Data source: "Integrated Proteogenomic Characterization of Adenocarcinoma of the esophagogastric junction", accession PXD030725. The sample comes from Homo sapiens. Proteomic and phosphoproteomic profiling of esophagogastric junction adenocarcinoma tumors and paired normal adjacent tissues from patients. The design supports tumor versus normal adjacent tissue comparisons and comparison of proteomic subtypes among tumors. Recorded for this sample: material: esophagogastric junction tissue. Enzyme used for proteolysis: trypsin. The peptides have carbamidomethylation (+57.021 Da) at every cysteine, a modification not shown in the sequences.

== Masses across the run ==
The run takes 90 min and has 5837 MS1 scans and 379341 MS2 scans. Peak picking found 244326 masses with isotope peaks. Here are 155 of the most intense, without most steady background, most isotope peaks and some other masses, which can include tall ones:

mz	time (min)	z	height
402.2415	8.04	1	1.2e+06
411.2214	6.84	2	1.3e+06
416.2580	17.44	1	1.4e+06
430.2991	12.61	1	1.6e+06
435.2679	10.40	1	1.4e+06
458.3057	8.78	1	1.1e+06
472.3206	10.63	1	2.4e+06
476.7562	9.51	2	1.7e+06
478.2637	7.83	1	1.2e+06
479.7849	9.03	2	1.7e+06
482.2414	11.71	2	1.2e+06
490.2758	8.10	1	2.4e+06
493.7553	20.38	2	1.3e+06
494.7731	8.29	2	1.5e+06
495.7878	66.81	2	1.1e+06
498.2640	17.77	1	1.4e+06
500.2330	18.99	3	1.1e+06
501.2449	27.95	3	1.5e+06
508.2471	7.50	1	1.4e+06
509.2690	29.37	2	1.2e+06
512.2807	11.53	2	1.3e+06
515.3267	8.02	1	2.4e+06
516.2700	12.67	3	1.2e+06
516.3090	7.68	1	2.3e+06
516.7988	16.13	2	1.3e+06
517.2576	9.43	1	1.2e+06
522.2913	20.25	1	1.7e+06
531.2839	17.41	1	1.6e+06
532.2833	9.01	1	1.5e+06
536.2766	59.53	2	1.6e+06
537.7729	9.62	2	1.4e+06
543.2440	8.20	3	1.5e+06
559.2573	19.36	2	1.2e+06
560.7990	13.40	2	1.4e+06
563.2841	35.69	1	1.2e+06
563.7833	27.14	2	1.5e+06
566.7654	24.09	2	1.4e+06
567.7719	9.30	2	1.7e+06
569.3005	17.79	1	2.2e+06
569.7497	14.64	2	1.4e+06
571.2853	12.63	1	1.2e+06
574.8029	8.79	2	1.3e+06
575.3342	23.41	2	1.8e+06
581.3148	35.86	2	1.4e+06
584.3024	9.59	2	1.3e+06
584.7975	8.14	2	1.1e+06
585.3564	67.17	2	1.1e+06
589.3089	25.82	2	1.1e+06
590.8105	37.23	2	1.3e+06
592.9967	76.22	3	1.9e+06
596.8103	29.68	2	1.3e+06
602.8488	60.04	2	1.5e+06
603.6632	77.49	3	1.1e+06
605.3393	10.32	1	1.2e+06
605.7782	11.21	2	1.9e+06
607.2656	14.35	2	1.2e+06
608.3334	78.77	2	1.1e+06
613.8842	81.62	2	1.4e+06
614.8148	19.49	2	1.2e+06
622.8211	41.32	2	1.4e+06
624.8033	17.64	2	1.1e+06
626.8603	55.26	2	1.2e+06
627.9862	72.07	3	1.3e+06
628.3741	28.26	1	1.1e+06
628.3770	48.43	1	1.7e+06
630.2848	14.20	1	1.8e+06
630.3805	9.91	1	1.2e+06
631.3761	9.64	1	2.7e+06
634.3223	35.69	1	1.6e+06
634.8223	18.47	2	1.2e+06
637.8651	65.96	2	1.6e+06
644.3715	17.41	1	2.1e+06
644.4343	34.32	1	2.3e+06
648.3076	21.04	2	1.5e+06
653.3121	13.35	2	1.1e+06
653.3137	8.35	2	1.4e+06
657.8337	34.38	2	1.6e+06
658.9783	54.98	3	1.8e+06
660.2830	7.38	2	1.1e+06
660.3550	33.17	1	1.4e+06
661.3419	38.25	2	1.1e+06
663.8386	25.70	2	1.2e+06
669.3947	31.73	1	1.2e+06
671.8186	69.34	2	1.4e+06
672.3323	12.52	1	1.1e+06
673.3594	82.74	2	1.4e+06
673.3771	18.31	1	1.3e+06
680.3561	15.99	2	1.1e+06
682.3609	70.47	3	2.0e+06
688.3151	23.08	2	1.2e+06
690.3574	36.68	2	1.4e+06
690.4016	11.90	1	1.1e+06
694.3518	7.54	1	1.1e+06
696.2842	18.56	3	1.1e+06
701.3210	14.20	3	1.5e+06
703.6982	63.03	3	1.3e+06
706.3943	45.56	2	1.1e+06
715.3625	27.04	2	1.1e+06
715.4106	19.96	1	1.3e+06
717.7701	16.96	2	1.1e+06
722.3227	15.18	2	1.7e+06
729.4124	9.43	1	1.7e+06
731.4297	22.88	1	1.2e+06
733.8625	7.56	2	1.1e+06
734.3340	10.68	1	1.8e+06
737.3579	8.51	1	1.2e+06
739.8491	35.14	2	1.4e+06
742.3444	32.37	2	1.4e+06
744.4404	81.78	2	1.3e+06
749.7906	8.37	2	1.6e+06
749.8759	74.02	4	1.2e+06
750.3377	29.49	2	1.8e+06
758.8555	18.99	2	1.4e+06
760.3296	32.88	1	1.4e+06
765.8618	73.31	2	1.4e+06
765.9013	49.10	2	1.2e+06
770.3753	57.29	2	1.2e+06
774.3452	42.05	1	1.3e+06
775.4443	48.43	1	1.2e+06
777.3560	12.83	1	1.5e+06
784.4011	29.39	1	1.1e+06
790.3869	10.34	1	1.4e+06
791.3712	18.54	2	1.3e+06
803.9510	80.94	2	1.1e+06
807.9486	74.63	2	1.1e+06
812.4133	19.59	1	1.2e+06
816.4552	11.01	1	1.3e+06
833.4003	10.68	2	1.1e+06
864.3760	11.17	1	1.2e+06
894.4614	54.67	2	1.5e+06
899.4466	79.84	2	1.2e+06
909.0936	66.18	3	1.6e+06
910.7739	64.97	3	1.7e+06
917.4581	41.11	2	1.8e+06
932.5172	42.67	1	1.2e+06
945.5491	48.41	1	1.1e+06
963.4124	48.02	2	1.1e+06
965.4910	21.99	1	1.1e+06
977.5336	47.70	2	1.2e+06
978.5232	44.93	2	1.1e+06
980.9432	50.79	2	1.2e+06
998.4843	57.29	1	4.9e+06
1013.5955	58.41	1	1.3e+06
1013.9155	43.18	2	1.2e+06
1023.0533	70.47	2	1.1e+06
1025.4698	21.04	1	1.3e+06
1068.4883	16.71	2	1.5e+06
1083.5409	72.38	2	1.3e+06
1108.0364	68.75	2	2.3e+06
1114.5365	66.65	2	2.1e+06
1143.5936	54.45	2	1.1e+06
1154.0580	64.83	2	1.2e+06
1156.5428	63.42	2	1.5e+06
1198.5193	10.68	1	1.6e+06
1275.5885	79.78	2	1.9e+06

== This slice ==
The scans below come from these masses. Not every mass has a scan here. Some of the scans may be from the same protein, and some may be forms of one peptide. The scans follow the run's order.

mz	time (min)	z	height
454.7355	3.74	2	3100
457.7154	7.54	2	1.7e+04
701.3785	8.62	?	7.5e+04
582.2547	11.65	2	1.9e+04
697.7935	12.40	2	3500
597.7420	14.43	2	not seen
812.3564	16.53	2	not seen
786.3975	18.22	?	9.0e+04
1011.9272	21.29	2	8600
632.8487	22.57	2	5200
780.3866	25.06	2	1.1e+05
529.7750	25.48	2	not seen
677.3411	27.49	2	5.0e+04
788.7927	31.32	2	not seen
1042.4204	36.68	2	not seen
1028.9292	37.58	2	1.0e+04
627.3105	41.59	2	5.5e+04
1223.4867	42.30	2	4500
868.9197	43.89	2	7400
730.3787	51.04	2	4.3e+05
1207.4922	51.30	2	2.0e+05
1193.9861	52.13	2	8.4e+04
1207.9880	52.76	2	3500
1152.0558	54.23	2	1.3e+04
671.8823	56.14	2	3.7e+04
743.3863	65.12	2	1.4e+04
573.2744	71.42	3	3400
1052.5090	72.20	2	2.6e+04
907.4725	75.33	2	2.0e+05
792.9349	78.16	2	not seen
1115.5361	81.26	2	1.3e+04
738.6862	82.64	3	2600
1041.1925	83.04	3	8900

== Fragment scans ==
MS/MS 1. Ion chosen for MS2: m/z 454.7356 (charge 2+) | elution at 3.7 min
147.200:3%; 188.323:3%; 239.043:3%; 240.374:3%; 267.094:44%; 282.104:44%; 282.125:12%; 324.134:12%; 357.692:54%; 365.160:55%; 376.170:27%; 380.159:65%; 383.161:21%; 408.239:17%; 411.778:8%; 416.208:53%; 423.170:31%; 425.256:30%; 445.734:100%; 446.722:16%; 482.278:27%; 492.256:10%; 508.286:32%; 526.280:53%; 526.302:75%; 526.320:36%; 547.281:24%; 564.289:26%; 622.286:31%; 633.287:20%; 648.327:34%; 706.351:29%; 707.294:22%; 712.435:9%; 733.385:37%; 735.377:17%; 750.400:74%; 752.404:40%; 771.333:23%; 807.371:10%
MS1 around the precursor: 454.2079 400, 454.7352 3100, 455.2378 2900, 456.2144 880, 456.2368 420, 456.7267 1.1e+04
Peaks accounted for:
  425.26 y3 +HIR
  526.30 y4 +T
  750.40 y6 +SH
  383.16 b4
  408.24 y3-NH3
  733.39 y6-NH3
  365.16 b4-H2O
  445.73 p-H2O++
  376.17 HTH internal
Top candidate: SASHTHIR [90%]
Source protein: Unconventional myosin-VIIb (MYO7B, Q6PIF6)

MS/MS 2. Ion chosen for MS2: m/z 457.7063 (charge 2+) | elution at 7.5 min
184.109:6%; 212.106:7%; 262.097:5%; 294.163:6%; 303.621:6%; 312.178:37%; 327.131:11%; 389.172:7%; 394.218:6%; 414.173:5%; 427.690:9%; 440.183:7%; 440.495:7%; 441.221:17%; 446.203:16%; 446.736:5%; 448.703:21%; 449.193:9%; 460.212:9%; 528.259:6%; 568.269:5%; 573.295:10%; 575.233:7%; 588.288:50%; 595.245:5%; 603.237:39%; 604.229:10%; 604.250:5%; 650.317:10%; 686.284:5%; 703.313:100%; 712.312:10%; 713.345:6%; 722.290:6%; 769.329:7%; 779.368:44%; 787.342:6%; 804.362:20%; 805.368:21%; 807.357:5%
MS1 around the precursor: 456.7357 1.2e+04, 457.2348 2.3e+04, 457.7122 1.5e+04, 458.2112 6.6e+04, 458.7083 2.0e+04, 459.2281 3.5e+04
Peaks accounted for:
  312.18 y2 +HR
  441.22 y3 +E
  588.29 y4 +F
  703.31 y5 +D
  212.11 b2 +QT[Dehydrated]
  327.13 b3 +D
  603.24 b5 +FE
  686.28 y5-NH3
  769.33 y6-NH3
  722.29 b6-H2O
  184.11 a2
  448.70 p-H2O++
  449.19 p-NH3++
Top candidate: QT[Dehydrated]DFEHR [50%]
Source protein: ATP-dependent 6-phosphofructokinase, platelet type (PFKP, Q01813) (or a close relative), if the peptide is right

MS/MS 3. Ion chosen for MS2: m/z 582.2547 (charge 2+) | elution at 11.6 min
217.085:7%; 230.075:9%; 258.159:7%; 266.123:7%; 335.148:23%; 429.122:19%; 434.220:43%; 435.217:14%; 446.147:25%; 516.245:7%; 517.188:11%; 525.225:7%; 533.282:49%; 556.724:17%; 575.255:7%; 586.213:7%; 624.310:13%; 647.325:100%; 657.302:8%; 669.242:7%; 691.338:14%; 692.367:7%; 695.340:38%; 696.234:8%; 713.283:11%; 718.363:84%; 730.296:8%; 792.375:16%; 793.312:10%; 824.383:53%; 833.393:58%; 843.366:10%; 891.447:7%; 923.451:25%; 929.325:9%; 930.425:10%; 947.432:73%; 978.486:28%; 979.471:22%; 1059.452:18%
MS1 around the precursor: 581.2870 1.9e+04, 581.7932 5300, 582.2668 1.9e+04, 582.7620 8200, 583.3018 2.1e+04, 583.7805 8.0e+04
Peaks accounted for:
  335.15 y2 +CR
  434.22 y3 +V
  533.28 y4 +V
  647.33 y5 +N
  718.36 y6 +A
  833.39 y7 +D
  947.43 y8 +N
  217.09 b2 +DT
  446.15 b4 +ND
  517.19 b5 +A
  730.30 b7 +NV
  930.43 y8-NH3
  429.12 b4-NH3
  713.28 b7-NH3
  230.08 ND internal
Top candidate: DTNDANVVCR [99%]
Source protein: Scavenger receptor cysteine-rich domain-containing protein DMBT1 (DMBT1, Q9UGM3)

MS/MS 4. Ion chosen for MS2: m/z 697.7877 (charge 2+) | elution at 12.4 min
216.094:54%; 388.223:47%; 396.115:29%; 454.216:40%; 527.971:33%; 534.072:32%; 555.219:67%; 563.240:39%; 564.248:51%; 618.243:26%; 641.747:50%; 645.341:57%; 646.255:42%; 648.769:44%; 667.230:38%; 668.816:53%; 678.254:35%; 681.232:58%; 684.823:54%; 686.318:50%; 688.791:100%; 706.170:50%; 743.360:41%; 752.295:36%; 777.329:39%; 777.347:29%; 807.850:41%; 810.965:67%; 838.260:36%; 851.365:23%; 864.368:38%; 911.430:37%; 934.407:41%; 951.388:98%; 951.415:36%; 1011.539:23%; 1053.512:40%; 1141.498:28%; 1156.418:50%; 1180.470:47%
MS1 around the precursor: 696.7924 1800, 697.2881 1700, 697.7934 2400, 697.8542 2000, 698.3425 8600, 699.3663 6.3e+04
Peaks accounted for:
  563.24 y4
  678.25 y5 +D
  777.33 y6 +V
  864.37 y7 +S
  951.42 y8 +S
  216.09 b2 +SQ
  618.24 b6
  688.79 p-H2O++
Top candidate: SQNNSSVDPCMR [90%]
Source protein: Nuclear body protein SP140-like protein (SP140L, Q9H930) (or a close relative)

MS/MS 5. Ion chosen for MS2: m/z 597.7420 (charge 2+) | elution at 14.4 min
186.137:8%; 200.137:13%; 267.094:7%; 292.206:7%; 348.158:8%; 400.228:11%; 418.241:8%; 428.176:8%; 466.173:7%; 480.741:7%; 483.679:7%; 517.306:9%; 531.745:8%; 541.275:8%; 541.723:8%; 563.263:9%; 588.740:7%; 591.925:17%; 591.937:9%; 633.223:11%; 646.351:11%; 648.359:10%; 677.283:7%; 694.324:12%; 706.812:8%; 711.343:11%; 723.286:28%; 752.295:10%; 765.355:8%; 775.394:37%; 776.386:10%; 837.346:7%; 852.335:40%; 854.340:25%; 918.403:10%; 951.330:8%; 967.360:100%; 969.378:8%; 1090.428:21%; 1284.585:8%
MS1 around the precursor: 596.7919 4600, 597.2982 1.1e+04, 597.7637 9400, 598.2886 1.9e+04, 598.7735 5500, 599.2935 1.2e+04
Peaks accounted for:
  563.26 y4
  723.29 y5 +C
  852.34 y6 +E
  967.36 y7 +D
  200.14 a2
  588.74 p-H2O++
Top candidate: NLDECEVCR [99%]
Source protein: Nuclear body protein SP140-like protein (SP140L, Q9H930) (or a close relative)

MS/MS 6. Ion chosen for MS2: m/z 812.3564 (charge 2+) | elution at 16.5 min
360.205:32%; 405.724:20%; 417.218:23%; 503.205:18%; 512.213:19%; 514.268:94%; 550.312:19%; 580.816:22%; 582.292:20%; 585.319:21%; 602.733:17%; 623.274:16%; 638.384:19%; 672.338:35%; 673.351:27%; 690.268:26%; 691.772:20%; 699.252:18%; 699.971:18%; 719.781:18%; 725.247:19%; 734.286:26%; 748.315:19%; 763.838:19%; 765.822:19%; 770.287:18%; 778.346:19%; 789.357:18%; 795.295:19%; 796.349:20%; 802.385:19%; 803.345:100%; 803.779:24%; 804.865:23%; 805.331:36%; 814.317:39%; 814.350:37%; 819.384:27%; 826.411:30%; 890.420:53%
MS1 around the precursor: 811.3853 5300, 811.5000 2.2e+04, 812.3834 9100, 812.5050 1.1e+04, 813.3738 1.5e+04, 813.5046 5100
Peaks accounted for:
  360.21 y3 +NAR
  417.22 y4 +G
  514.27 y5 +P
  585.32 y6 +A
  672.34 y7 +S
  819.38 y8 +M[Oxidation]
  890.42 y9 +A
  691.77 y13++
  748.32 y14++ +L
  734.29 b6
  805.33 b7 +A
  826.41 y9-CH4SO
  803.35 p-H2O++
Top candidate: QLGCGW[Dioxidation]AM[Oxidation]SAPGNAR [85%]
Source protein: Scavenger receptor cysteine-rich domain-containing protein DMBT1 (DMBT1, Q9UGM3)

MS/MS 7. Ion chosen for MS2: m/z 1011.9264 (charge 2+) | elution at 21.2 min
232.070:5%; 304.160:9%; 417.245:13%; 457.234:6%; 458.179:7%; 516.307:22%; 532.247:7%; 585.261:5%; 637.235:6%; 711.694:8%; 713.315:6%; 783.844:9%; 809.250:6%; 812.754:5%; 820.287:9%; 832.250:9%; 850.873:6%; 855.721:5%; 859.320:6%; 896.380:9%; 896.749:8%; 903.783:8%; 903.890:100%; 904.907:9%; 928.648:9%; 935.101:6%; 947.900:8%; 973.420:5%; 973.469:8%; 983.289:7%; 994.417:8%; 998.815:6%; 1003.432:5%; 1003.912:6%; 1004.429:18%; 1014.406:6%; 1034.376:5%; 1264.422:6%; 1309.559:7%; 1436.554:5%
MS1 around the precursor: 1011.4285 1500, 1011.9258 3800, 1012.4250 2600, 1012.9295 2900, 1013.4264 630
Peaks accounted for:
  304.16 y2 +ER
  417.25 y3 +L
  516.31 y4 +V
  1309.56 y10
  903.89 y15++
  1034.38 b9
  1003.43 p-NH3++
Top candidate: ESPGSQQCCQESEVLER [90%]
Source protein: Nuclear body protein SP140-like protein (SP140L, Q9H930) (or a close relative)

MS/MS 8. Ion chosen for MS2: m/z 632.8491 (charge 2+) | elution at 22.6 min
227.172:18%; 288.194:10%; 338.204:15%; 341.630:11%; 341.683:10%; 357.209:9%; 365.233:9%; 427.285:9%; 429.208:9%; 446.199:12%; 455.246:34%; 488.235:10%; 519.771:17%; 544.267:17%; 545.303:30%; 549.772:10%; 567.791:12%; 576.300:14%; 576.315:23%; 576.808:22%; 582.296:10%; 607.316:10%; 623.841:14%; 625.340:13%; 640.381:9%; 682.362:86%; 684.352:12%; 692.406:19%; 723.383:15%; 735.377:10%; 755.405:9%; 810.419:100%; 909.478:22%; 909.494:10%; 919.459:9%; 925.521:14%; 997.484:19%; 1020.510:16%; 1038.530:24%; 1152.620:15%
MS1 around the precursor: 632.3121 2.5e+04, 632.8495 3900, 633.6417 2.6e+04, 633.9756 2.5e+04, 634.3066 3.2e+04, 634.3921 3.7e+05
Peaks accounted for:
  545.30 y4
  682.36 y5 +H
  341.68 y5++
  810.42 y6 +Q
  909.49 y7 +V
  455.25 y7++
  1038.53 y8 +E
  519.77 y8++
  576.32 y9++ +L
  227.17 b2 +LL
  1020.51 y8-H2O
  567.79 y9-NH3++
  338.20 b3-H2O
  623.84 p-H2O++
Top candidate: LLEVQHQELR [99%]
Source protein: Unconventional myosin-VIIb (MYO7B, Q6PIF6)

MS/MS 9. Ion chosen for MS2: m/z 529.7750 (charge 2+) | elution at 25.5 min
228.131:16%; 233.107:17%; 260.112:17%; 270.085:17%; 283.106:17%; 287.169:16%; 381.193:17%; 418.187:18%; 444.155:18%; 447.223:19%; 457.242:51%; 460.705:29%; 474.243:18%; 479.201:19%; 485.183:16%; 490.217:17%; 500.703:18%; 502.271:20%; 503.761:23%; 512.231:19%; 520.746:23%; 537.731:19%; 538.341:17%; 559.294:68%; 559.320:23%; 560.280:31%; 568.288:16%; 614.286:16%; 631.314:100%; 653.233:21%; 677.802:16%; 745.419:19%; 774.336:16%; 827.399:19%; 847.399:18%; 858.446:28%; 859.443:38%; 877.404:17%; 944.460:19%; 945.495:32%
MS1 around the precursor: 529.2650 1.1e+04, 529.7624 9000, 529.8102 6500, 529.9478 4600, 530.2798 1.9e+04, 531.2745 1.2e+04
Peaks accounted for:
  560.28 y5
  631.31 y6 +A
  858.45 y8 +NI
  614.29 y6-NH3
  287.17 a3
Top candidate: SLNIAQAADR [60%]
Source protein: Unconventional myosin-VIIb (MYO7B, Q6PIF6), if the peptide is right

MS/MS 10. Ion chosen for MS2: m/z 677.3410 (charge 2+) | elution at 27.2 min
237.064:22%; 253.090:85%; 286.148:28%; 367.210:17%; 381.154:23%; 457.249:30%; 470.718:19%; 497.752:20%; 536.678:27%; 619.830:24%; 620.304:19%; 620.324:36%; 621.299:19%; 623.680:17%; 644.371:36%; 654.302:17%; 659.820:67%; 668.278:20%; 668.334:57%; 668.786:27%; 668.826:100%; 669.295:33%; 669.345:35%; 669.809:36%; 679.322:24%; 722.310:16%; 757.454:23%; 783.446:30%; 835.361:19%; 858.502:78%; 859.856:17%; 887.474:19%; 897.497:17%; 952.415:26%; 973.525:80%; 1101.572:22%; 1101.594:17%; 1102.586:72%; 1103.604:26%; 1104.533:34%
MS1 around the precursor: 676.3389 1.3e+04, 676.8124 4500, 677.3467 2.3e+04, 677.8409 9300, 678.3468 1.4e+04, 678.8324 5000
Peaks accounted for:
  644.37 y5
  757.45 y6 +L
  858.50 y7 +T
  973.53 y8 +D
  1101.59 y9 +Q
  619.83 y10++ +H
  253.09 b2 +DH
  381.15 b3 +Q
  286.15 y2-NH3
  668.33 p-H2O++
  668.83 p-NH3++
Top candidate: DHQDTLLEVQR [99%]
Source protein: Unconventional myosin-VIIb (MYO7B, Q6PIF6)

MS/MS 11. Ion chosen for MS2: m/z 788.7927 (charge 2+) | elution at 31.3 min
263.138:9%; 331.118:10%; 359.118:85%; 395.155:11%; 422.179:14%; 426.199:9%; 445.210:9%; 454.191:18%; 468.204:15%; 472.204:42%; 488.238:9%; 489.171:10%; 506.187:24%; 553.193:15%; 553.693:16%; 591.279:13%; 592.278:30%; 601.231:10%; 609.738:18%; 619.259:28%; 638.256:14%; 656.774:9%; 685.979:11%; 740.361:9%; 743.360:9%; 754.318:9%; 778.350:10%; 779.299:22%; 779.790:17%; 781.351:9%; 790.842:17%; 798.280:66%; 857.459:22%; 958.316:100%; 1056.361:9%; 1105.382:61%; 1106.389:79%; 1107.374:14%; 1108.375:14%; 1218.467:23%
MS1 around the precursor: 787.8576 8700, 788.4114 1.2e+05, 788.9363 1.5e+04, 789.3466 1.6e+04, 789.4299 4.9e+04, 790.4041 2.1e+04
Peaks accounted for:
  422.18 y3 +CSR
  638.26 y5 +DT
  798.28 y6 +C
  958.32 y7 +C
  1105.38 y8 +F
  553.19 y8++
  1218.47 y9 +L
  609.74 y9++
  359.12 b4
  472.20 b5 +L
  779.30 b7 +FC
  601.23 y9-NH3++
  454.19 b5-H2O
  779.79 p-H2O++
  553.69 y8++ M+1
  1106.39 y8 M+1
Top candidate: DGGELFCCDTCSR [99%]
Source protein: Nuclear body protein SP140-like protein (SP140L, Q9H930) (or a close relative)

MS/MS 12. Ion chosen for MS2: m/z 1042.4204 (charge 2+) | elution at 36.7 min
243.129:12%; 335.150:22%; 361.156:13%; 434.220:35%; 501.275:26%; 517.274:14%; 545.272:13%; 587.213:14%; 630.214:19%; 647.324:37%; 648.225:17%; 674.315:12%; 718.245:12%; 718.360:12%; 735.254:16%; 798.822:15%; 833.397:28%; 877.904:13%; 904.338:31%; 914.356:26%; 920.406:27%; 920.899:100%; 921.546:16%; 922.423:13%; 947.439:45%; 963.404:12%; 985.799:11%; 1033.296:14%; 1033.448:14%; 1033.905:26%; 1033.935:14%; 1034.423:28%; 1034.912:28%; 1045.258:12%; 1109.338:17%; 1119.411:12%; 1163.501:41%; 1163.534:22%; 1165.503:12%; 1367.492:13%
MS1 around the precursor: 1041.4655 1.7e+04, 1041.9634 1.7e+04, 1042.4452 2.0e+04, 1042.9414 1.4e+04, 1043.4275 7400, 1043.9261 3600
Relative to scan 3, the neutral mass is about 920.33 Da heavier. The peaks in common include scan 3's y2, y3, y5, y6, y7 and y8.
Peaks accounted for:
  335.15 y2 +CR
  434.22 y3 +V
  647.32 y5 +NV
  718.36 y6 +A
  833.40 y7 +D
  947.44 y8 +N
  1163.50 y10 +DT
  963.40 y16++
  648.23 b6
  735.25 b7 +S
  630.21 b6-H2O
  1119.41 b10-H2O
  1033.91 p-NH3++
  361.16 TVC internal
Top candidate: GTVCDDSWDTNDANVVCR [99%]
Source protein: Scavenger receptor cysteine-rich domain-containing protein DMBT1 (DMBT1, Q9UGM3)

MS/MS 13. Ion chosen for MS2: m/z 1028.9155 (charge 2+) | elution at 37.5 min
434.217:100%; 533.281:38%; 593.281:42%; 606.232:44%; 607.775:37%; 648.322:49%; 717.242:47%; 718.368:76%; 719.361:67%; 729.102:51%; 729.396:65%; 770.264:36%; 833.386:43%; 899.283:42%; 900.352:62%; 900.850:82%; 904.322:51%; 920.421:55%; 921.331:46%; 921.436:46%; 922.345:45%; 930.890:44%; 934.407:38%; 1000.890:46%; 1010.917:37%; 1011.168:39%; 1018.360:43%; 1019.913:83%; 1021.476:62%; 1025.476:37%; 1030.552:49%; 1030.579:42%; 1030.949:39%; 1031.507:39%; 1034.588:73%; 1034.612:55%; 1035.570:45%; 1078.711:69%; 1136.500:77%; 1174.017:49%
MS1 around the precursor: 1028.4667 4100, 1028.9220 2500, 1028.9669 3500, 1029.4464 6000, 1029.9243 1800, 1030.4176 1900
Peaks accounted for:
  434.22 y3 +VCR
  533.28 y4 +V
  718.37 y6 +AN
  833.39 y7 +D
  920.42 y8 +S
  1021.48 y9 +T
  1136.50 y10 +D
  900.35 y15++
  921.33 b8
  717.24 b7-H2O
  1018.36 b9-H2O
  1019.91 p-H2O++
  900.85 y15++ M+1
Top candidate: GTVCDDSWDTSDANVVCR [90%]
Source protein: Scavenger receptor cysteine-rich domain-containing protein DMBT1 (DMBT1, Q9UGM3)

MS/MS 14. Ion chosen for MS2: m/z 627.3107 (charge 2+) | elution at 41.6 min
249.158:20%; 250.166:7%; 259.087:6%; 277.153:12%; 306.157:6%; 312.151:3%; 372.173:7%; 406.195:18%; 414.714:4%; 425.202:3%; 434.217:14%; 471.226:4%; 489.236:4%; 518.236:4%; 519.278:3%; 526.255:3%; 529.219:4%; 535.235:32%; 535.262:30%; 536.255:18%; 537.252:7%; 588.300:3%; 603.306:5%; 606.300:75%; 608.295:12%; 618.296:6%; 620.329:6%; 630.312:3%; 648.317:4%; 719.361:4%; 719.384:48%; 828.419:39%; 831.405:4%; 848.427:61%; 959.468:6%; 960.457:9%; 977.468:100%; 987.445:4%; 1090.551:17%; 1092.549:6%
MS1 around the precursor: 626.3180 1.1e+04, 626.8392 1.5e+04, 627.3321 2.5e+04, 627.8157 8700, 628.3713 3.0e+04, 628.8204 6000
Peaks accounted for:
  306.16 y2 +MR
  434.22 y3 +Q
  535.26 y4 +T
  606.30 y5 +A
  719.38 y6 +I
  848.43 y7 +E
  977.47 y8 +E
  489.24 y8++
  1090.55 y9 +L
  277.15 b2 +YL
  406.20 b3 +E
  535.24 b4 +E
  648.32 b5 +I
  719.36 b6 +A
  518.24 y4-NH3
  831.41 y7-NH3
  959.47 y8-H2O
  630.31 b5-H2O
  249.16 a2
  620.33 a5
  618.30 p-H2O++
  372.17 LEE internal
Top candidate: YLEEIATQMR [99%]
Source protein: ATP-dependent 6-phosphofructokinase, platelet type (PFKP, Q01813)

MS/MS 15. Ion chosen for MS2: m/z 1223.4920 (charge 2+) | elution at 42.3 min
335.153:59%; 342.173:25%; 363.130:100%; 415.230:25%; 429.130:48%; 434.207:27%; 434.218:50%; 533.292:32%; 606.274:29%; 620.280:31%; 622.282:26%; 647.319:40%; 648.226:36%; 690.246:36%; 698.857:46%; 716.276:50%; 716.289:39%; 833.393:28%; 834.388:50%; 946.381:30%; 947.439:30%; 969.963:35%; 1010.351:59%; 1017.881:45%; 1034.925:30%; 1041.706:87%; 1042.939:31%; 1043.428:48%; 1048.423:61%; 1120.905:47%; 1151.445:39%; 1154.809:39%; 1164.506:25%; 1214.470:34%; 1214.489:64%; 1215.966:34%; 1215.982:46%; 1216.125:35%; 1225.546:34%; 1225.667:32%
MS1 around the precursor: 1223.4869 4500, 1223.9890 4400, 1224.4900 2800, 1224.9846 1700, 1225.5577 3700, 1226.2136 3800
Peaks accounted for:
  335.15 y2 +CR
  434.22 y3 +V
  533.29 y4 +V
  833.39 y7 +DAN
  947.44 y8 +N
  1151.45 y19++
  363.13 b3 +GSW[Dioxidation]
  1010.35 b9
  1214.49 p-H2O++
Top candidate: GSW[Dioxidation]GTVCDDSWDTNDANVVCR [35%]
Source protein: Scavenger receptor cysteine-rich domain-containing protein DMBT1 (DMBT1, Q9UGM3), if the peptide is right

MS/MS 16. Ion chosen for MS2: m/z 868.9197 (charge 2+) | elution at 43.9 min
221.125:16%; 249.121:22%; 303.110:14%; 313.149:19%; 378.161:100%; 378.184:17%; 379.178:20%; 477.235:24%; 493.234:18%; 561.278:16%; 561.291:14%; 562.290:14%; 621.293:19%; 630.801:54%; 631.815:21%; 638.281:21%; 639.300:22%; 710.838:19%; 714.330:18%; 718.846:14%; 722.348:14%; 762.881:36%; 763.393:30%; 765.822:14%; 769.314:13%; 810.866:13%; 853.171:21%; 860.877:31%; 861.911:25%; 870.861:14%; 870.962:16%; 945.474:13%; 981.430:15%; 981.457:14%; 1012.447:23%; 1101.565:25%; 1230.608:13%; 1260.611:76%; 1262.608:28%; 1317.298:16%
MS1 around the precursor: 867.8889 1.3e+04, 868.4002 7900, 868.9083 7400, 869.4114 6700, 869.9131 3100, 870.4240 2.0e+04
Peaks accounted for:
  1260.61 y11
  630.80 y11++
  249.12 b2 +TF
  378.16 b3 +E
  477.24 b4 +V
  221.13 a2
Top candidate: TFEVPEENTAETITR [60%]
Source protein: E3 SUMO-protein ligase ZBED1 (ZBED1, O96006), if the peptide is right

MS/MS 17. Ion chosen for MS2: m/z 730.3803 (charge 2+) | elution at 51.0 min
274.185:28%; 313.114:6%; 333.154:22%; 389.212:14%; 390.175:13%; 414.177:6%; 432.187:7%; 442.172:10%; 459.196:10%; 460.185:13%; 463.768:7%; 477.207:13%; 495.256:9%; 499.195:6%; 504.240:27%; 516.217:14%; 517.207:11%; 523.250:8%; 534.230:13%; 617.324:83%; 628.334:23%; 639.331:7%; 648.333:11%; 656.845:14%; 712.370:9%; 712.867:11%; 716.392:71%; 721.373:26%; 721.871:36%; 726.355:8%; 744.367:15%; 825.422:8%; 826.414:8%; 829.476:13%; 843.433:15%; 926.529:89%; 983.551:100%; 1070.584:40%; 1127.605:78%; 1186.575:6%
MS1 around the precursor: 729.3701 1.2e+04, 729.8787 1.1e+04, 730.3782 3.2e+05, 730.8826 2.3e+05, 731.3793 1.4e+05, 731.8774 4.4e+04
Peaks accounted for:
  274.19 y2 +VR
  389.21 y3 +D
  504.24 y4 +D
  617.32 y5 +L
  716.39 y6 +V
  829.48 y7 +I
  926.53 y8 +P
  463.77 y8++
  983.55 y9 +G
  1070.58 y10 +S
  1127.61 y11 +G
  628.33 y12++ +Q
  656.85 y13++ +G
  333.15 b3 +FGQ
  390.18 b4 +G
  477.21 b5 +S
  534.23 b6 +G
  744.37 b8 +PI
  843.43 b9 +V
  1186.58 b12 +LDD
  648.33 y13-NH3++
  459.20 b5-H2O
  460.19 b5-NH3
  516.22 b6-H2O
  517.21 b6-NH3
  726.36 b8-H2O
  825.42 b9-H2O
  826.41 b9-NH3
  721.37 p-H2O++
  721.87 p-NH3++
Top candidate: FGQGSGPIVLDDVR [99%]
Source protein: Scavenger receptor cysteine-rich domain-containing protein DMBT1 (DMBT1, Q9UGM3)

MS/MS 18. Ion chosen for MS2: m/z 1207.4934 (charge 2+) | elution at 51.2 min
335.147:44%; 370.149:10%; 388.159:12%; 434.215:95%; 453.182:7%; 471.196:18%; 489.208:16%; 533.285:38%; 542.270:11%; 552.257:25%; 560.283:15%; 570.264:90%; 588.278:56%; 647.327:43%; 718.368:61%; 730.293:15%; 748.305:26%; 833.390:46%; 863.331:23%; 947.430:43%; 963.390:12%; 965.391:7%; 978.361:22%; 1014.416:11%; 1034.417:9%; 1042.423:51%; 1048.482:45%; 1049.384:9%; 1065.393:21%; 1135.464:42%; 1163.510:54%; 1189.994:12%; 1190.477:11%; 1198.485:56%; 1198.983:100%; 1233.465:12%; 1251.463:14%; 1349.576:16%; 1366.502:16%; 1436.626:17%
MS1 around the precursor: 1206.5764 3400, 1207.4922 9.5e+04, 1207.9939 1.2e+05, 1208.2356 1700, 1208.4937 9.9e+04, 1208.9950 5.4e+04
Relative to scan 12, the neutral mass is about 330.15 Da heavier. Shared peaks include that scan's y2, y3, y5, y6, y7, y8, y10 and y16++. Moved by the same mass: scan 12's b6 to 978.36 (b9 here), b7 to 1065.39 (b10 here).
Peaks accounted for:
  335.15 y2 +CR
  434.22 y3 +V
  533.29 y4 +V
  647.33 y5 +N
  718.37 y6 +A
  833.39 y7 +D
  947.43 y8 +N
  1048.48 y9 +T
  1163.51 y10 +D
  1349.58 y11 +W
  1436.63 y12 +S
  963.39 y16++
  1042.42 y18++ +GT
  1135.46 y19++ +W
  388.16 b4
  489.21 b5 +T
  588.28 b6 +V
  748.31 b7 +C
  863.33 b8 +D
  978.36 b9 +D
  1065.39 b10 +S
  1251.46 b11 +W
  1366.50 b12 +D
  370.15 b4-H2O
  471.20 b5-H2O
  570.26 b6-H2O
  730.29 b7-H2O
  1233.47 b11-H2O
  560.28 a6
  1198.49 p-H2O++
  1198.98 p-NH3++
Top candidate: GSWGTVCDDSWDTNDANVVCR [99%]
Source protein: Scavenger receptor cysteine-rich domain-containing protein DMBT1 (DMBT1, Q9UGM3)

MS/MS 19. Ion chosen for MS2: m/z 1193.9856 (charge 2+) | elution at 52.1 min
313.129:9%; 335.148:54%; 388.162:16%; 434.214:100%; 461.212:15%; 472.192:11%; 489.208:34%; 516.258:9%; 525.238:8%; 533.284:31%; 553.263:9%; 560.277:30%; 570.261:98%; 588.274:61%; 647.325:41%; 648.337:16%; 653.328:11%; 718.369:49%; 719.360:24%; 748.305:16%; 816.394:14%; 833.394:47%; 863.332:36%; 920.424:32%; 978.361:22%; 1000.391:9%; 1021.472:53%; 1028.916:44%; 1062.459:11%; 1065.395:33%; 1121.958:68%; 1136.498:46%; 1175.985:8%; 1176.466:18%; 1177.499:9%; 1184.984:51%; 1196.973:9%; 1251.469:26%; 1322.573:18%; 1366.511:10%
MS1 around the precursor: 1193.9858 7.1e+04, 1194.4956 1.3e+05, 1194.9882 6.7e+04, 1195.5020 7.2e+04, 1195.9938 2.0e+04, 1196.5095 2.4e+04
Compared with scan 13, this peptide measures about 330.14 Da heavier. Shared peaks include that scan's y3, y4, y6, y7, y8, y9 and y10. Moved by the same mass: that scan's b8 to 1251.47 (b11 here).
Peaks accounted for:
  335.15 y2 +CR
  434.21 y3 +V
  533.28 y4 +V
  647.33 y5 +N
  718.37 y6 +A
  833.39 y7 +D
  920.42 y8 +S
  1021.47 y9 +T
  1136.50 y10 +D
  1322.57 y11 +W
  1028.92 y18++
  1121.96 y19++ +W
  388.16 b4
  489.21 b5 +T
  588.27 b6 +V
  748.31 b7 +C
  863.33 b8 +D
  978.36 b9 +D
  1065.40 b10 +S
  1251.47 b11 +W
  1366.51 b12 +D
  516.26 y4-NH3
  313.13 b3-H2O
  570.26 b6-H2O
  461.21 a5
  560.28 a6
  1184.98 p-H2O++
Top candidate: GSWGTVCDDSWDTSDANVVCR [99%]
Source protein: Scavenger receptor cysteine-rich domain-containing protein DMBT1 (DMBT1, Q9UGM3)

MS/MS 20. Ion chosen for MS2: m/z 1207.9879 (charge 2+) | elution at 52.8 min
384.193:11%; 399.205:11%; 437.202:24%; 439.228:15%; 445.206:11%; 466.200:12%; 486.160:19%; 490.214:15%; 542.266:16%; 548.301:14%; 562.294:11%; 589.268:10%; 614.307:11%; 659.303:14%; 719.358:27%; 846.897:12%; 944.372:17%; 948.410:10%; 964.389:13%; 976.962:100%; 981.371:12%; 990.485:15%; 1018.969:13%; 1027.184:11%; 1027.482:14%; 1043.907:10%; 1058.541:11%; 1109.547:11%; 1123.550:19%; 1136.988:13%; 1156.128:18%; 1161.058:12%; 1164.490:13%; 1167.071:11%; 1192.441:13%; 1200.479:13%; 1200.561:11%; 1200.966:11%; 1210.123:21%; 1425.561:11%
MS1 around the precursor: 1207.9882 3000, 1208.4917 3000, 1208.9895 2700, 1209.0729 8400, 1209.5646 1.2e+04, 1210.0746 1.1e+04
Against scan 18, the neutral mass is about 0.99 Da heavier. Moved by the same mass: scan 18's y6 to 719.36, y8 to 948.41, y10 to 1164.49.
Peaks accounted for:
  719.36 y6
  948.41 y8 +ND
  1164.49 y10 +DT
Top candidate: GSWGTVCDDSWDTNDAN[Deamidated]VVCR [50%]
Source protein: Scavenger receptor cysteine-rich domain-containing protein DMBT1 (DMBT1, Q9UGM3), if the peptide is right

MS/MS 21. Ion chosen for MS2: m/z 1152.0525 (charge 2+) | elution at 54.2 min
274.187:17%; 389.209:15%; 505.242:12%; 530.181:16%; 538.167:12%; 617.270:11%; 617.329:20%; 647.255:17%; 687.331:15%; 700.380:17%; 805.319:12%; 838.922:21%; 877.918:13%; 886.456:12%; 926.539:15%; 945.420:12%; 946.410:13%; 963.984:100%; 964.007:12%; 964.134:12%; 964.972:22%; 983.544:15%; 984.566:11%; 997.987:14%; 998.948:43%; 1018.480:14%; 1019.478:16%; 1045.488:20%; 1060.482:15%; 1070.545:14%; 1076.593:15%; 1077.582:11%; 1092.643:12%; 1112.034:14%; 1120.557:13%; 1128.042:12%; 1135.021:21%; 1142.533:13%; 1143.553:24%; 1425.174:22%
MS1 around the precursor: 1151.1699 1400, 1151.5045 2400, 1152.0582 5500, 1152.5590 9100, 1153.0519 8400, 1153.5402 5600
Relative to scan 17, the neutral mass is about 843.34 Da heavier. Shared peaks include scan 17's y2, y3, y5, y8 and y9.
Peaks accounted for:
  274.19 y2 +VR
  389.21 y3 +D
  617.33 y5 +LD
  926.54 y8 +PIV
  983.54 y9 +G
  963.98 y19++
  1143.55 p-NH3++
Top candidate: AM[Oxidation]SAPGNAQFGQGSGPIVLDDVR [80%]
Source protein: Scavenger receptor cysteine-rich domain-containing protein DMBT1 (DMBT1, Q9UGM3), if the peptide is right

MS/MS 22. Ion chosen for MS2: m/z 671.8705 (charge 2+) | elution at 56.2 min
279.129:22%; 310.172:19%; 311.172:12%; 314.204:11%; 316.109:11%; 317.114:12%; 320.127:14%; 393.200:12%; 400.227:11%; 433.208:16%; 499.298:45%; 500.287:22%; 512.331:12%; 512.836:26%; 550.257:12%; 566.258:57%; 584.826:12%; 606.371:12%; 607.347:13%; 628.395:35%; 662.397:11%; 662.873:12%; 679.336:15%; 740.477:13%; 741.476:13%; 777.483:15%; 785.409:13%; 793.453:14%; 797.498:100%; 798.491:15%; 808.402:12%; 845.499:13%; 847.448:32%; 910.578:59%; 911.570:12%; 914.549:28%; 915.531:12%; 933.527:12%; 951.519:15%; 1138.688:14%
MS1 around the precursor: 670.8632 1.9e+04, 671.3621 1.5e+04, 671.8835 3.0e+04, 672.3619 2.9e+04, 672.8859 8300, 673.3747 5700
Peaks accounted for:
  310.17 y2 +YK
  777.48 y7
  914.55 y8 +H
  607.35 y11++ +DAI
  316.11 b3 +EDA
  566.26 b5 +IH
  679.34 b6 +L
  662.87 p-H2O++
Top candidate: EDAIHLAGLIYK [99%]
Source protein: Unconventional myosin-VIIb (MYO7B, Q6PIF6)
Probable second peptide in the scan: GFDILGIKPVQR (2+), giving b4 433.21, y4 499.30, y6 740.48, y7 797.50, y8 910.58, y10 1138.69

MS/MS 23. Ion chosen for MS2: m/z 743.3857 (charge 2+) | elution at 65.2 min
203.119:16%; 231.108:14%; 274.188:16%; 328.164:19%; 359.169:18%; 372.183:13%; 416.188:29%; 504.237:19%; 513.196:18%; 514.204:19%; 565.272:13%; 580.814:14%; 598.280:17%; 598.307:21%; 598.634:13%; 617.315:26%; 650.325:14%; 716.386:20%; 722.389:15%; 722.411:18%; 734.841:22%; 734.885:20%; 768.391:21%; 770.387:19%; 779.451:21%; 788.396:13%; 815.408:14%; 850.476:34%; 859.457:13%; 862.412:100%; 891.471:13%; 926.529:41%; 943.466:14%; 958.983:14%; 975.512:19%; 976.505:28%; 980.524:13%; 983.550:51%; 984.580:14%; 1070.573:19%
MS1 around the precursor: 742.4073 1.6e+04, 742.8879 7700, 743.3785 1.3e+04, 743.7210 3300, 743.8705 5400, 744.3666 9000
Against scan 17, this peptide measures about 26.01 Da heavier. The peaks in common include that scan's y2, y4, y5, y6, y8, y9 and y10. Moved by the same mass: scan 17's b3 to 359.17, b4 to 416.19, b8 to 770.39.
Peaks accounted for:
  274.19 y2 +VR
  504.24 y4 +DD
  617.32 y5 +L
  716.39 y6 +V
  926.53 y8 +PI
  983.55 y9 +G
  1070.57 y10 +S
  231.11 b2 +[Delta:H(2)C(2)]-FG
  359.17 b3 +Q
  416.19 b4 +G
  770.39 b8
  372.18 y3-NH3
  203.12 a2
  734.89 p-NH3++
Top candidate: [Delta:H(2)C(2)]-FGQGSGPIVLDDVR [85%]
Source protein: Scavenger receptor cysteine-rich domain-containing protein DMBT1 (DMBT1, Q9UGM3)

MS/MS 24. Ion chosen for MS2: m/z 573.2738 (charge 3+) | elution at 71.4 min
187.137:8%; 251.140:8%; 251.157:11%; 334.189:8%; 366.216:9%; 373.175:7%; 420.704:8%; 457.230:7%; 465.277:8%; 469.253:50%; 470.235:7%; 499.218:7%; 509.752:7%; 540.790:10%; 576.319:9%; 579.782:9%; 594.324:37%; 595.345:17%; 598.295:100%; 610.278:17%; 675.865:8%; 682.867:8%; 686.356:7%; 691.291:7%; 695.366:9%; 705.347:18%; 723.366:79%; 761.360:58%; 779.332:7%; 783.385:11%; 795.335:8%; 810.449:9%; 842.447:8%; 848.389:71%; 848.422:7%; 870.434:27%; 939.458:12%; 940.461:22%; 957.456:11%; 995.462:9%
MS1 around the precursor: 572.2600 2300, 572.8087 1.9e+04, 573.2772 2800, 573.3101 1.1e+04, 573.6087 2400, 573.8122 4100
Peaks accounted for:
  469.25 y3 +FFR
  598.30 y4 +E
  761.36 y5 +Y
  848.39 y6 +S
  995.46 y7 +F
  465.28 b4
  594.32 b5 +E
  723.37 b6 +E
  870.43 b7 +F
  957.46 b8 +S
  334.19 b3-H2O
  576.32 b5-H2O
  705.35 b6-H2O
  939.46 b8-H2O
  470.24 b8-H2O++
  695.37 a6
Top candidate: LHTLEEFSYEFFR [98%]
Source protein: Unconventional myosin-VIIb (MYO7B, Q6PIF6)

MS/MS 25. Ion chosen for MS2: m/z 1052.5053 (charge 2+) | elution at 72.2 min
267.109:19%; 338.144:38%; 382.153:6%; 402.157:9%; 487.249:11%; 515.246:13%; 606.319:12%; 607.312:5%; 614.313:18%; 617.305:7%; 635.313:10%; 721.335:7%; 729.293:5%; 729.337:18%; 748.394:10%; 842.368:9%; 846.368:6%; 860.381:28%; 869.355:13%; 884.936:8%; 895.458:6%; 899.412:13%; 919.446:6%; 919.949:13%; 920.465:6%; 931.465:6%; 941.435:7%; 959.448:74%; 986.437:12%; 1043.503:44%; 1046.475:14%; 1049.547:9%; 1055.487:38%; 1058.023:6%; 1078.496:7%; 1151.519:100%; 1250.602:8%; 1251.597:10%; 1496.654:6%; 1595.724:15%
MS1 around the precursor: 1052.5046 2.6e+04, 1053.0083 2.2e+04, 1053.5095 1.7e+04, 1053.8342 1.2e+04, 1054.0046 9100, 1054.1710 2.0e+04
Peaks accounted for:
  606.32 y6
  721.34 y7 +D
  1078.50 y10 +DEI
  919.45 y17++
  267.11 b2 +EH
  338.14 b3 +A
  635.31 b6 +PSI
  748.39 b7 +I
  895.46 b8 +F
  617.31 b6-H2O
  1043.50 p-H2O++
Top candidate: EHAPSIIFMDEIDSIGSSR [90%]
Source protein: 26S proteasome regulatory subunit 8 (PSMC5, P62195)

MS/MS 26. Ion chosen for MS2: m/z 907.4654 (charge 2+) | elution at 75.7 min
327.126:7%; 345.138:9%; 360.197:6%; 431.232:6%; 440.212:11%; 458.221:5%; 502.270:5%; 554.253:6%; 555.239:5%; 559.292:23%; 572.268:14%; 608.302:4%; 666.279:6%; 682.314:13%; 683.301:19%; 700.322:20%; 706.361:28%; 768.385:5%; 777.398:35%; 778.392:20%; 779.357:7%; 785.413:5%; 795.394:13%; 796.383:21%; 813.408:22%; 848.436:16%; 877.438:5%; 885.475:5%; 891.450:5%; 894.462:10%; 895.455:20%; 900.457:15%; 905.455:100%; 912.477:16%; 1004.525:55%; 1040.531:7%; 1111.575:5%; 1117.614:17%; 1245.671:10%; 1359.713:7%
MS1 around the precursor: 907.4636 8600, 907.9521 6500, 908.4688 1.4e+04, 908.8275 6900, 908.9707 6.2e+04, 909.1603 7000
Peaks accounted for:
  885.48 y9
Top candidate: YIDIYFNPSGVIEGAR [60%]; else DAASLTGFMSKMELRR via the M+1 peak [10%]
More than one sequence is compatible with the scan.
Source protein: Unconventional myosin-VIIb (MYO7B, Q6PIF6), if the peptide is right

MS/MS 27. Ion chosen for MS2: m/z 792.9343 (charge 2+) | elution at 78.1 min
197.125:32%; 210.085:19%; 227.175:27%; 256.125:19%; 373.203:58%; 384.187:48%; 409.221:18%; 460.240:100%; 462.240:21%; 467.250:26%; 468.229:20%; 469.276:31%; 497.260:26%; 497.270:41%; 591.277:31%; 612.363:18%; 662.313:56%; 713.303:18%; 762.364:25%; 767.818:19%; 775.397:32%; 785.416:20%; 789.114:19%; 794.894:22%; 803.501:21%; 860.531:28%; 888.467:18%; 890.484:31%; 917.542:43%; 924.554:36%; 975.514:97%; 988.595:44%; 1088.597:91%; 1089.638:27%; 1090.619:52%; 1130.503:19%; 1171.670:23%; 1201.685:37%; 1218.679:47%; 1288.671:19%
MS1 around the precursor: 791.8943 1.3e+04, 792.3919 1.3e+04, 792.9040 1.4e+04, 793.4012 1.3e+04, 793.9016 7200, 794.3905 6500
Peaks accounted for:
  373.20 y3 +PEK
  460.24 y4 +S
  591.28 y5 +M
  662.31 y6 +A
  775.40 y7 +L
  888.47 y8 +L
  975.51 y9 +S
  1088.60 y10 +L
  1201.69 y11 +L
  256.13 b3 +PSA
  384.19 b4 +Q
  497.27 b5 +L
  469.28 a5
  227.18 LL internal
Top candidate: PSAQLLSLLAMSPEK [99%]
Source protein: Unconventional myosin-VIIb (MYO7B, Q6PIF6)

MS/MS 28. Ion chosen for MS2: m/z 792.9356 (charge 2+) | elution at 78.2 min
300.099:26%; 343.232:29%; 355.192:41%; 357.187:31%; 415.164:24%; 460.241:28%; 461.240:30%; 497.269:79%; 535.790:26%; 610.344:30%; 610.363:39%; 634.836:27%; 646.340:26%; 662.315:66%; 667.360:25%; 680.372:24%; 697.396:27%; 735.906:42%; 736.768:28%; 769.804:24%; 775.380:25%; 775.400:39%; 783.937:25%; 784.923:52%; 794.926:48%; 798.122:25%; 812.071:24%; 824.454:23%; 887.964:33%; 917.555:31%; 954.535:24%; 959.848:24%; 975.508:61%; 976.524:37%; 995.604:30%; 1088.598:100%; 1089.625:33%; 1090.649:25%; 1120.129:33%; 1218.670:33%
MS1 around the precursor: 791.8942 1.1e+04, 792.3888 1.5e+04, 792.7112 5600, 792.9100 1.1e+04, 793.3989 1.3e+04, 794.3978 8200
The same precursor as scan 27 and at about the same time. Recurring here: that scan's b5, y4, y6, y7, y9 and y10.
Peaks accounted for:
  460.24 y4
  662.32 y6 +AM
  775.40 y7 +L
  975.51 y9 +SL
  1088.60 y10 +L
  497.27 b5
  610.36 b6 +L
  697.40 b7 +S
  355.19 y3-H2O
  535.79 y10-H2O++
  735.91 y14-NH3++
  680.37 b7-NH3
  783.94 p-H2O++
Top candidate: PSAQLLSLLAMSPEK [85%]
Source protein: Unconventional myosin-VIIb (MYO7B, Q6PIF6)

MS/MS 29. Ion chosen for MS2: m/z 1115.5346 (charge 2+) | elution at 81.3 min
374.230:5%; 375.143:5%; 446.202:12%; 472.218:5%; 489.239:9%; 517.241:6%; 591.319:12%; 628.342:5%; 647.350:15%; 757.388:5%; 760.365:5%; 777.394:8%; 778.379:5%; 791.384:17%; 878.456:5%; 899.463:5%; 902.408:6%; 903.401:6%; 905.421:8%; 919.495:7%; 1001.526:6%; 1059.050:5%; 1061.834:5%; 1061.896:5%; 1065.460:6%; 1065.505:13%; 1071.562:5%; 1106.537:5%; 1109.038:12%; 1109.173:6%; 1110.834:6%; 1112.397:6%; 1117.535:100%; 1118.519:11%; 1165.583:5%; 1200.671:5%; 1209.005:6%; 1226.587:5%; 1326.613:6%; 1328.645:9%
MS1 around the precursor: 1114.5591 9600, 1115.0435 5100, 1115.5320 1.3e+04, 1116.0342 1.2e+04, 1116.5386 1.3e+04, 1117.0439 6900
Peaks accounted for:
  647.35 y5
  905.42 y7 +EE
  1165.58 y9 +IF
  1328.65 y10 +Y
  446.20 b5
  517.24 b6 +A
  902.41 b11
  1065.46 b12 +Y
Top candidate: M[Oxidation]GGLAAGADAAYIFEEPFDIR [85%]
Source protein: ATP-dependent 6-phosphofructokinase, platelet type (PFKP, Q01813)

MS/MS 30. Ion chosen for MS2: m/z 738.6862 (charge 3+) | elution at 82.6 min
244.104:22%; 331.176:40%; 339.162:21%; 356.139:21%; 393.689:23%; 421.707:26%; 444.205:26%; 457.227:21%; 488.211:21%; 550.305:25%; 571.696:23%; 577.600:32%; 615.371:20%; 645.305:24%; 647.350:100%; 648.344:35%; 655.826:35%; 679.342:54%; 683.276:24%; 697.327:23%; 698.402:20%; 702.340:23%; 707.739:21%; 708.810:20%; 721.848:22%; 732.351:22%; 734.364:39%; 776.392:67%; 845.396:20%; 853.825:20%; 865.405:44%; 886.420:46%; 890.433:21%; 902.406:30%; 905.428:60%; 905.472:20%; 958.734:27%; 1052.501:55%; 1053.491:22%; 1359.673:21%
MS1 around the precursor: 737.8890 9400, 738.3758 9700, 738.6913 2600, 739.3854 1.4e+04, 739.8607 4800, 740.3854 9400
Peaks accounted for:
  550.31 y4
  647.35 y5 +P
  776.39 y6 +E
  905.43 y7 +E
  1052.50 y8 +F
  886.42 b11
  655.83 y10-H2O++
Top candidate: MGGLAAGADAAYIFEEPFDIR [90%]
Source protein: ATP-dependent 6-phosphofructokinase, platelet type (PFKP, Q01813)

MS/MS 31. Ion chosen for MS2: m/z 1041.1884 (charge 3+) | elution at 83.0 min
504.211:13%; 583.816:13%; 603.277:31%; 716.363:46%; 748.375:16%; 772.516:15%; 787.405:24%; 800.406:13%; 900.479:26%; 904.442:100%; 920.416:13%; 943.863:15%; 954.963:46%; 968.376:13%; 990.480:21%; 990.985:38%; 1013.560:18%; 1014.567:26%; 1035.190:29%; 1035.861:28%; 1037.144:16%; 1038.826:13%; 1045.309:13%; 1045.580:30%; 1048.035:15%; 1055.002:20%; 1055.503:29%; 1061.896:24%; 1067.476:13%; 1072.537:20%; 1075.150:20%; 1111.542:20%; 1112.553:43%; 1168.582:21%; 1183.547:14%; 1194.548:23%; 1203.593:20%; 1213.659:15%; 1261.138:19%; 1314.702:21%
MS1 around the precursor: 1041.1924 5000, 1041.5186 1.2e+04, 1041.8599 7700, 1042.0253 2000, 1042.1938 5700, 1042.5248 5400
Peaks accounted for:
  583.82 y11++
  904.44 y17++
  954.96 y18++ +T
  990.48 y19++ +A
  1055.00 y20++ +E
  1111.54 y21++ +L
  1203.59 y23++ +AL
  504.21 b5
  603.28 b6 +V
  716.36 b7 +I
  787.41 b8 +A
  900.48 b9 +L
  1013.56 b10 +L
  1213.66 b12 +EA
  1314.70 b13 +T
  1035.19 p-H2O+++
  990.99 y19++ M+1
  1055.50 y20++ M+1
Top candidate: M[Oxidation]GVEAVIALLEATPDTPACVVSLN[Deamidated]GNHAVR [55%]; else M[Oxidation]GVEAVIALLEATPDTPACVVSLNGN[Deamidated]HAVR [15%]
The doubt is over which residue is modified.
Source protein: ATP-dependent 6-phosphofructokinase, platelet type (PFKP, Q01813), if the peptide is right

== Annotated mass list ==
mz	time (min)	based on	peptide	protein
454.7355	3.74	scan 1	SASHTHIR	MYO7B
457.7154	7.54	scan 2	QT[Dehydrated]DFEHR (uncertain)	PFKP (or a close relative), if the peptide is right
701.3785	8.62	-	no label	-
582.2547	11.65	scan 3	DTNDANVVCR	DMBT1
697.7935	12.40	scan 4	SQNNSSVDPCMR	SP140L (or a close relative)
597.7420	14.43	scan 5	NLDECEVCR	SP140L (or a close relative)
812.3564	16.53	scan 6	QLGCGW[Dioxidation]AM[Oxidation]SAPGNAR	DMBT1
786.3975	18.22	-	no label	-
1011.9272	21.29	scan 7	ESPGSQQCCQESEVLER	SP140L (or a close relative)
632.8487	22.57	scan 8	LLEVQHQELR	MYO7B
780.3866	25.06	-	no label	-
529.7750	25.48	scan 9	SLNIAQAADR (uncertain)	MYO7B, if the peptide is right
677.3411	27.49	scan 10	DHQDTLLEVQR	MYO7B
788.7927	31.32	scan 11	DGGELFCCDTCSR	SP140L (or a close relative)
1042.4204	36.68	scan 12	GTVCDDSWDTNDANVVCR	DMBT1
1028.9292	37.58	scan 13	GTVCDDSWDTSDANVVCR	DMBT1
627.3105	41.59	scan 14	YLEEIATQMR	PFKP
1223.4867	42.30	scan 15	GSW[Dioxidation]GTVCDDSWDTNDANVVCR (only a guess)	DMBT1, if the peptide is right
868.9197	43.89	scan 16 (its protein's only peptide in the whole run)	TFEVPEENTAETITR (uncertain)	ZBED1, if the peptide is right (rests on one peptide)
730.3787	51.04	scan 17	FGQGSGPIVLDDVR	DMBT1
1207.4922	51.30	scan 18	GSWGTVCDDSWDTNDANVVCR	DMBT1
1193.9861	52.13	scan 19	GSWGTVCDDSWDTSDANVVCR	DMBT1
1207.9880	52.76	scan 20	GSWGTVCDDSWDTNDAN[Deamidated]VVCR (uncertain)	DMBT1, if the peptide is right
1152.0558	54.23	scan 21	AM[Oxidation]SAPGNAQFGQGSGPIVLDDVR (uncertain)	DMBT1, if the peptide is right
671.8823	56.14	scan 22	EDAIHLAGLIYK	MYO7B
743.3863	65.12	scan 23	[Delta:H(2)C(2)]-FGQGSGPIVLDDVR	DMBT1
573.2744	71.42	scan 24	LHTLEEFSYEFFR	MYO7B
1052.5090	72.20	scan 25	EHAPSIIFMDEIDSIGSSR	PSMC5
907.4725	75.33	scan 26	YIDIYFNPSGVIEGAR (uncertain)	MYO7B, if the peptide is right
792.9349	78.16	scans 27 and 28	PSAQLLSLLAMSPEK	MYO7B
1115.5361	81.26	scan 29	M[Oxidation]GGLAAGADAAYIFEEPFDIR	PFKP
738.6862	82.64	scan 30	MGGLAAGADAAYIFEEPFDIR	PFKP
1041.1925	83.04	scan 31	M[Oxidation]GVEAVIALLEATPDTPACVVSLN[Deamidated]GNHAVR (uncertain)	PFKP, if the peptide is right

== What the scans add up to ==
- Scans 1, 8, 10, 22, 24, 27 and 28: 6 peptides of Unconventional myosin-VIIb (MYO7B, Q6PIF6). These scans cover residues 358-367, 749-759, 984-991, 1571-1585, 1608-1620 and 1929-1940 of its 2116 residues. Scans 9 and 26 may belong here too.
- Scans 3, 6, 12, 13, 17, 18, 19 and 23: 7 peptides of Scavenger receptor cysteine-rich domain-containing protein DMBT1 (DMBT1, Q9UGM3). These scans cover residues 121-141, 289-302, 382-402 and 1033-1047 of its 2413 residues. Scans 15, 20 and 21 may belong here too.
- Scans 4, 5, 7 and 11: 4 peptides of Nuclear body protein SP140-like protein (SP140L, Q9H930). These scans cover residues 390-423 and 450-466 of its 580 residues. Each could also come from a close relative.
- Scans 14, 29 and 30: 2 peptides of ATP-dependent 6-phosphofructokinase, platelet type (PFKP, Q01813). These scans cover residues 487-496 and 593-613 of its 784 residues. Scans 2 and 31 may belong here too.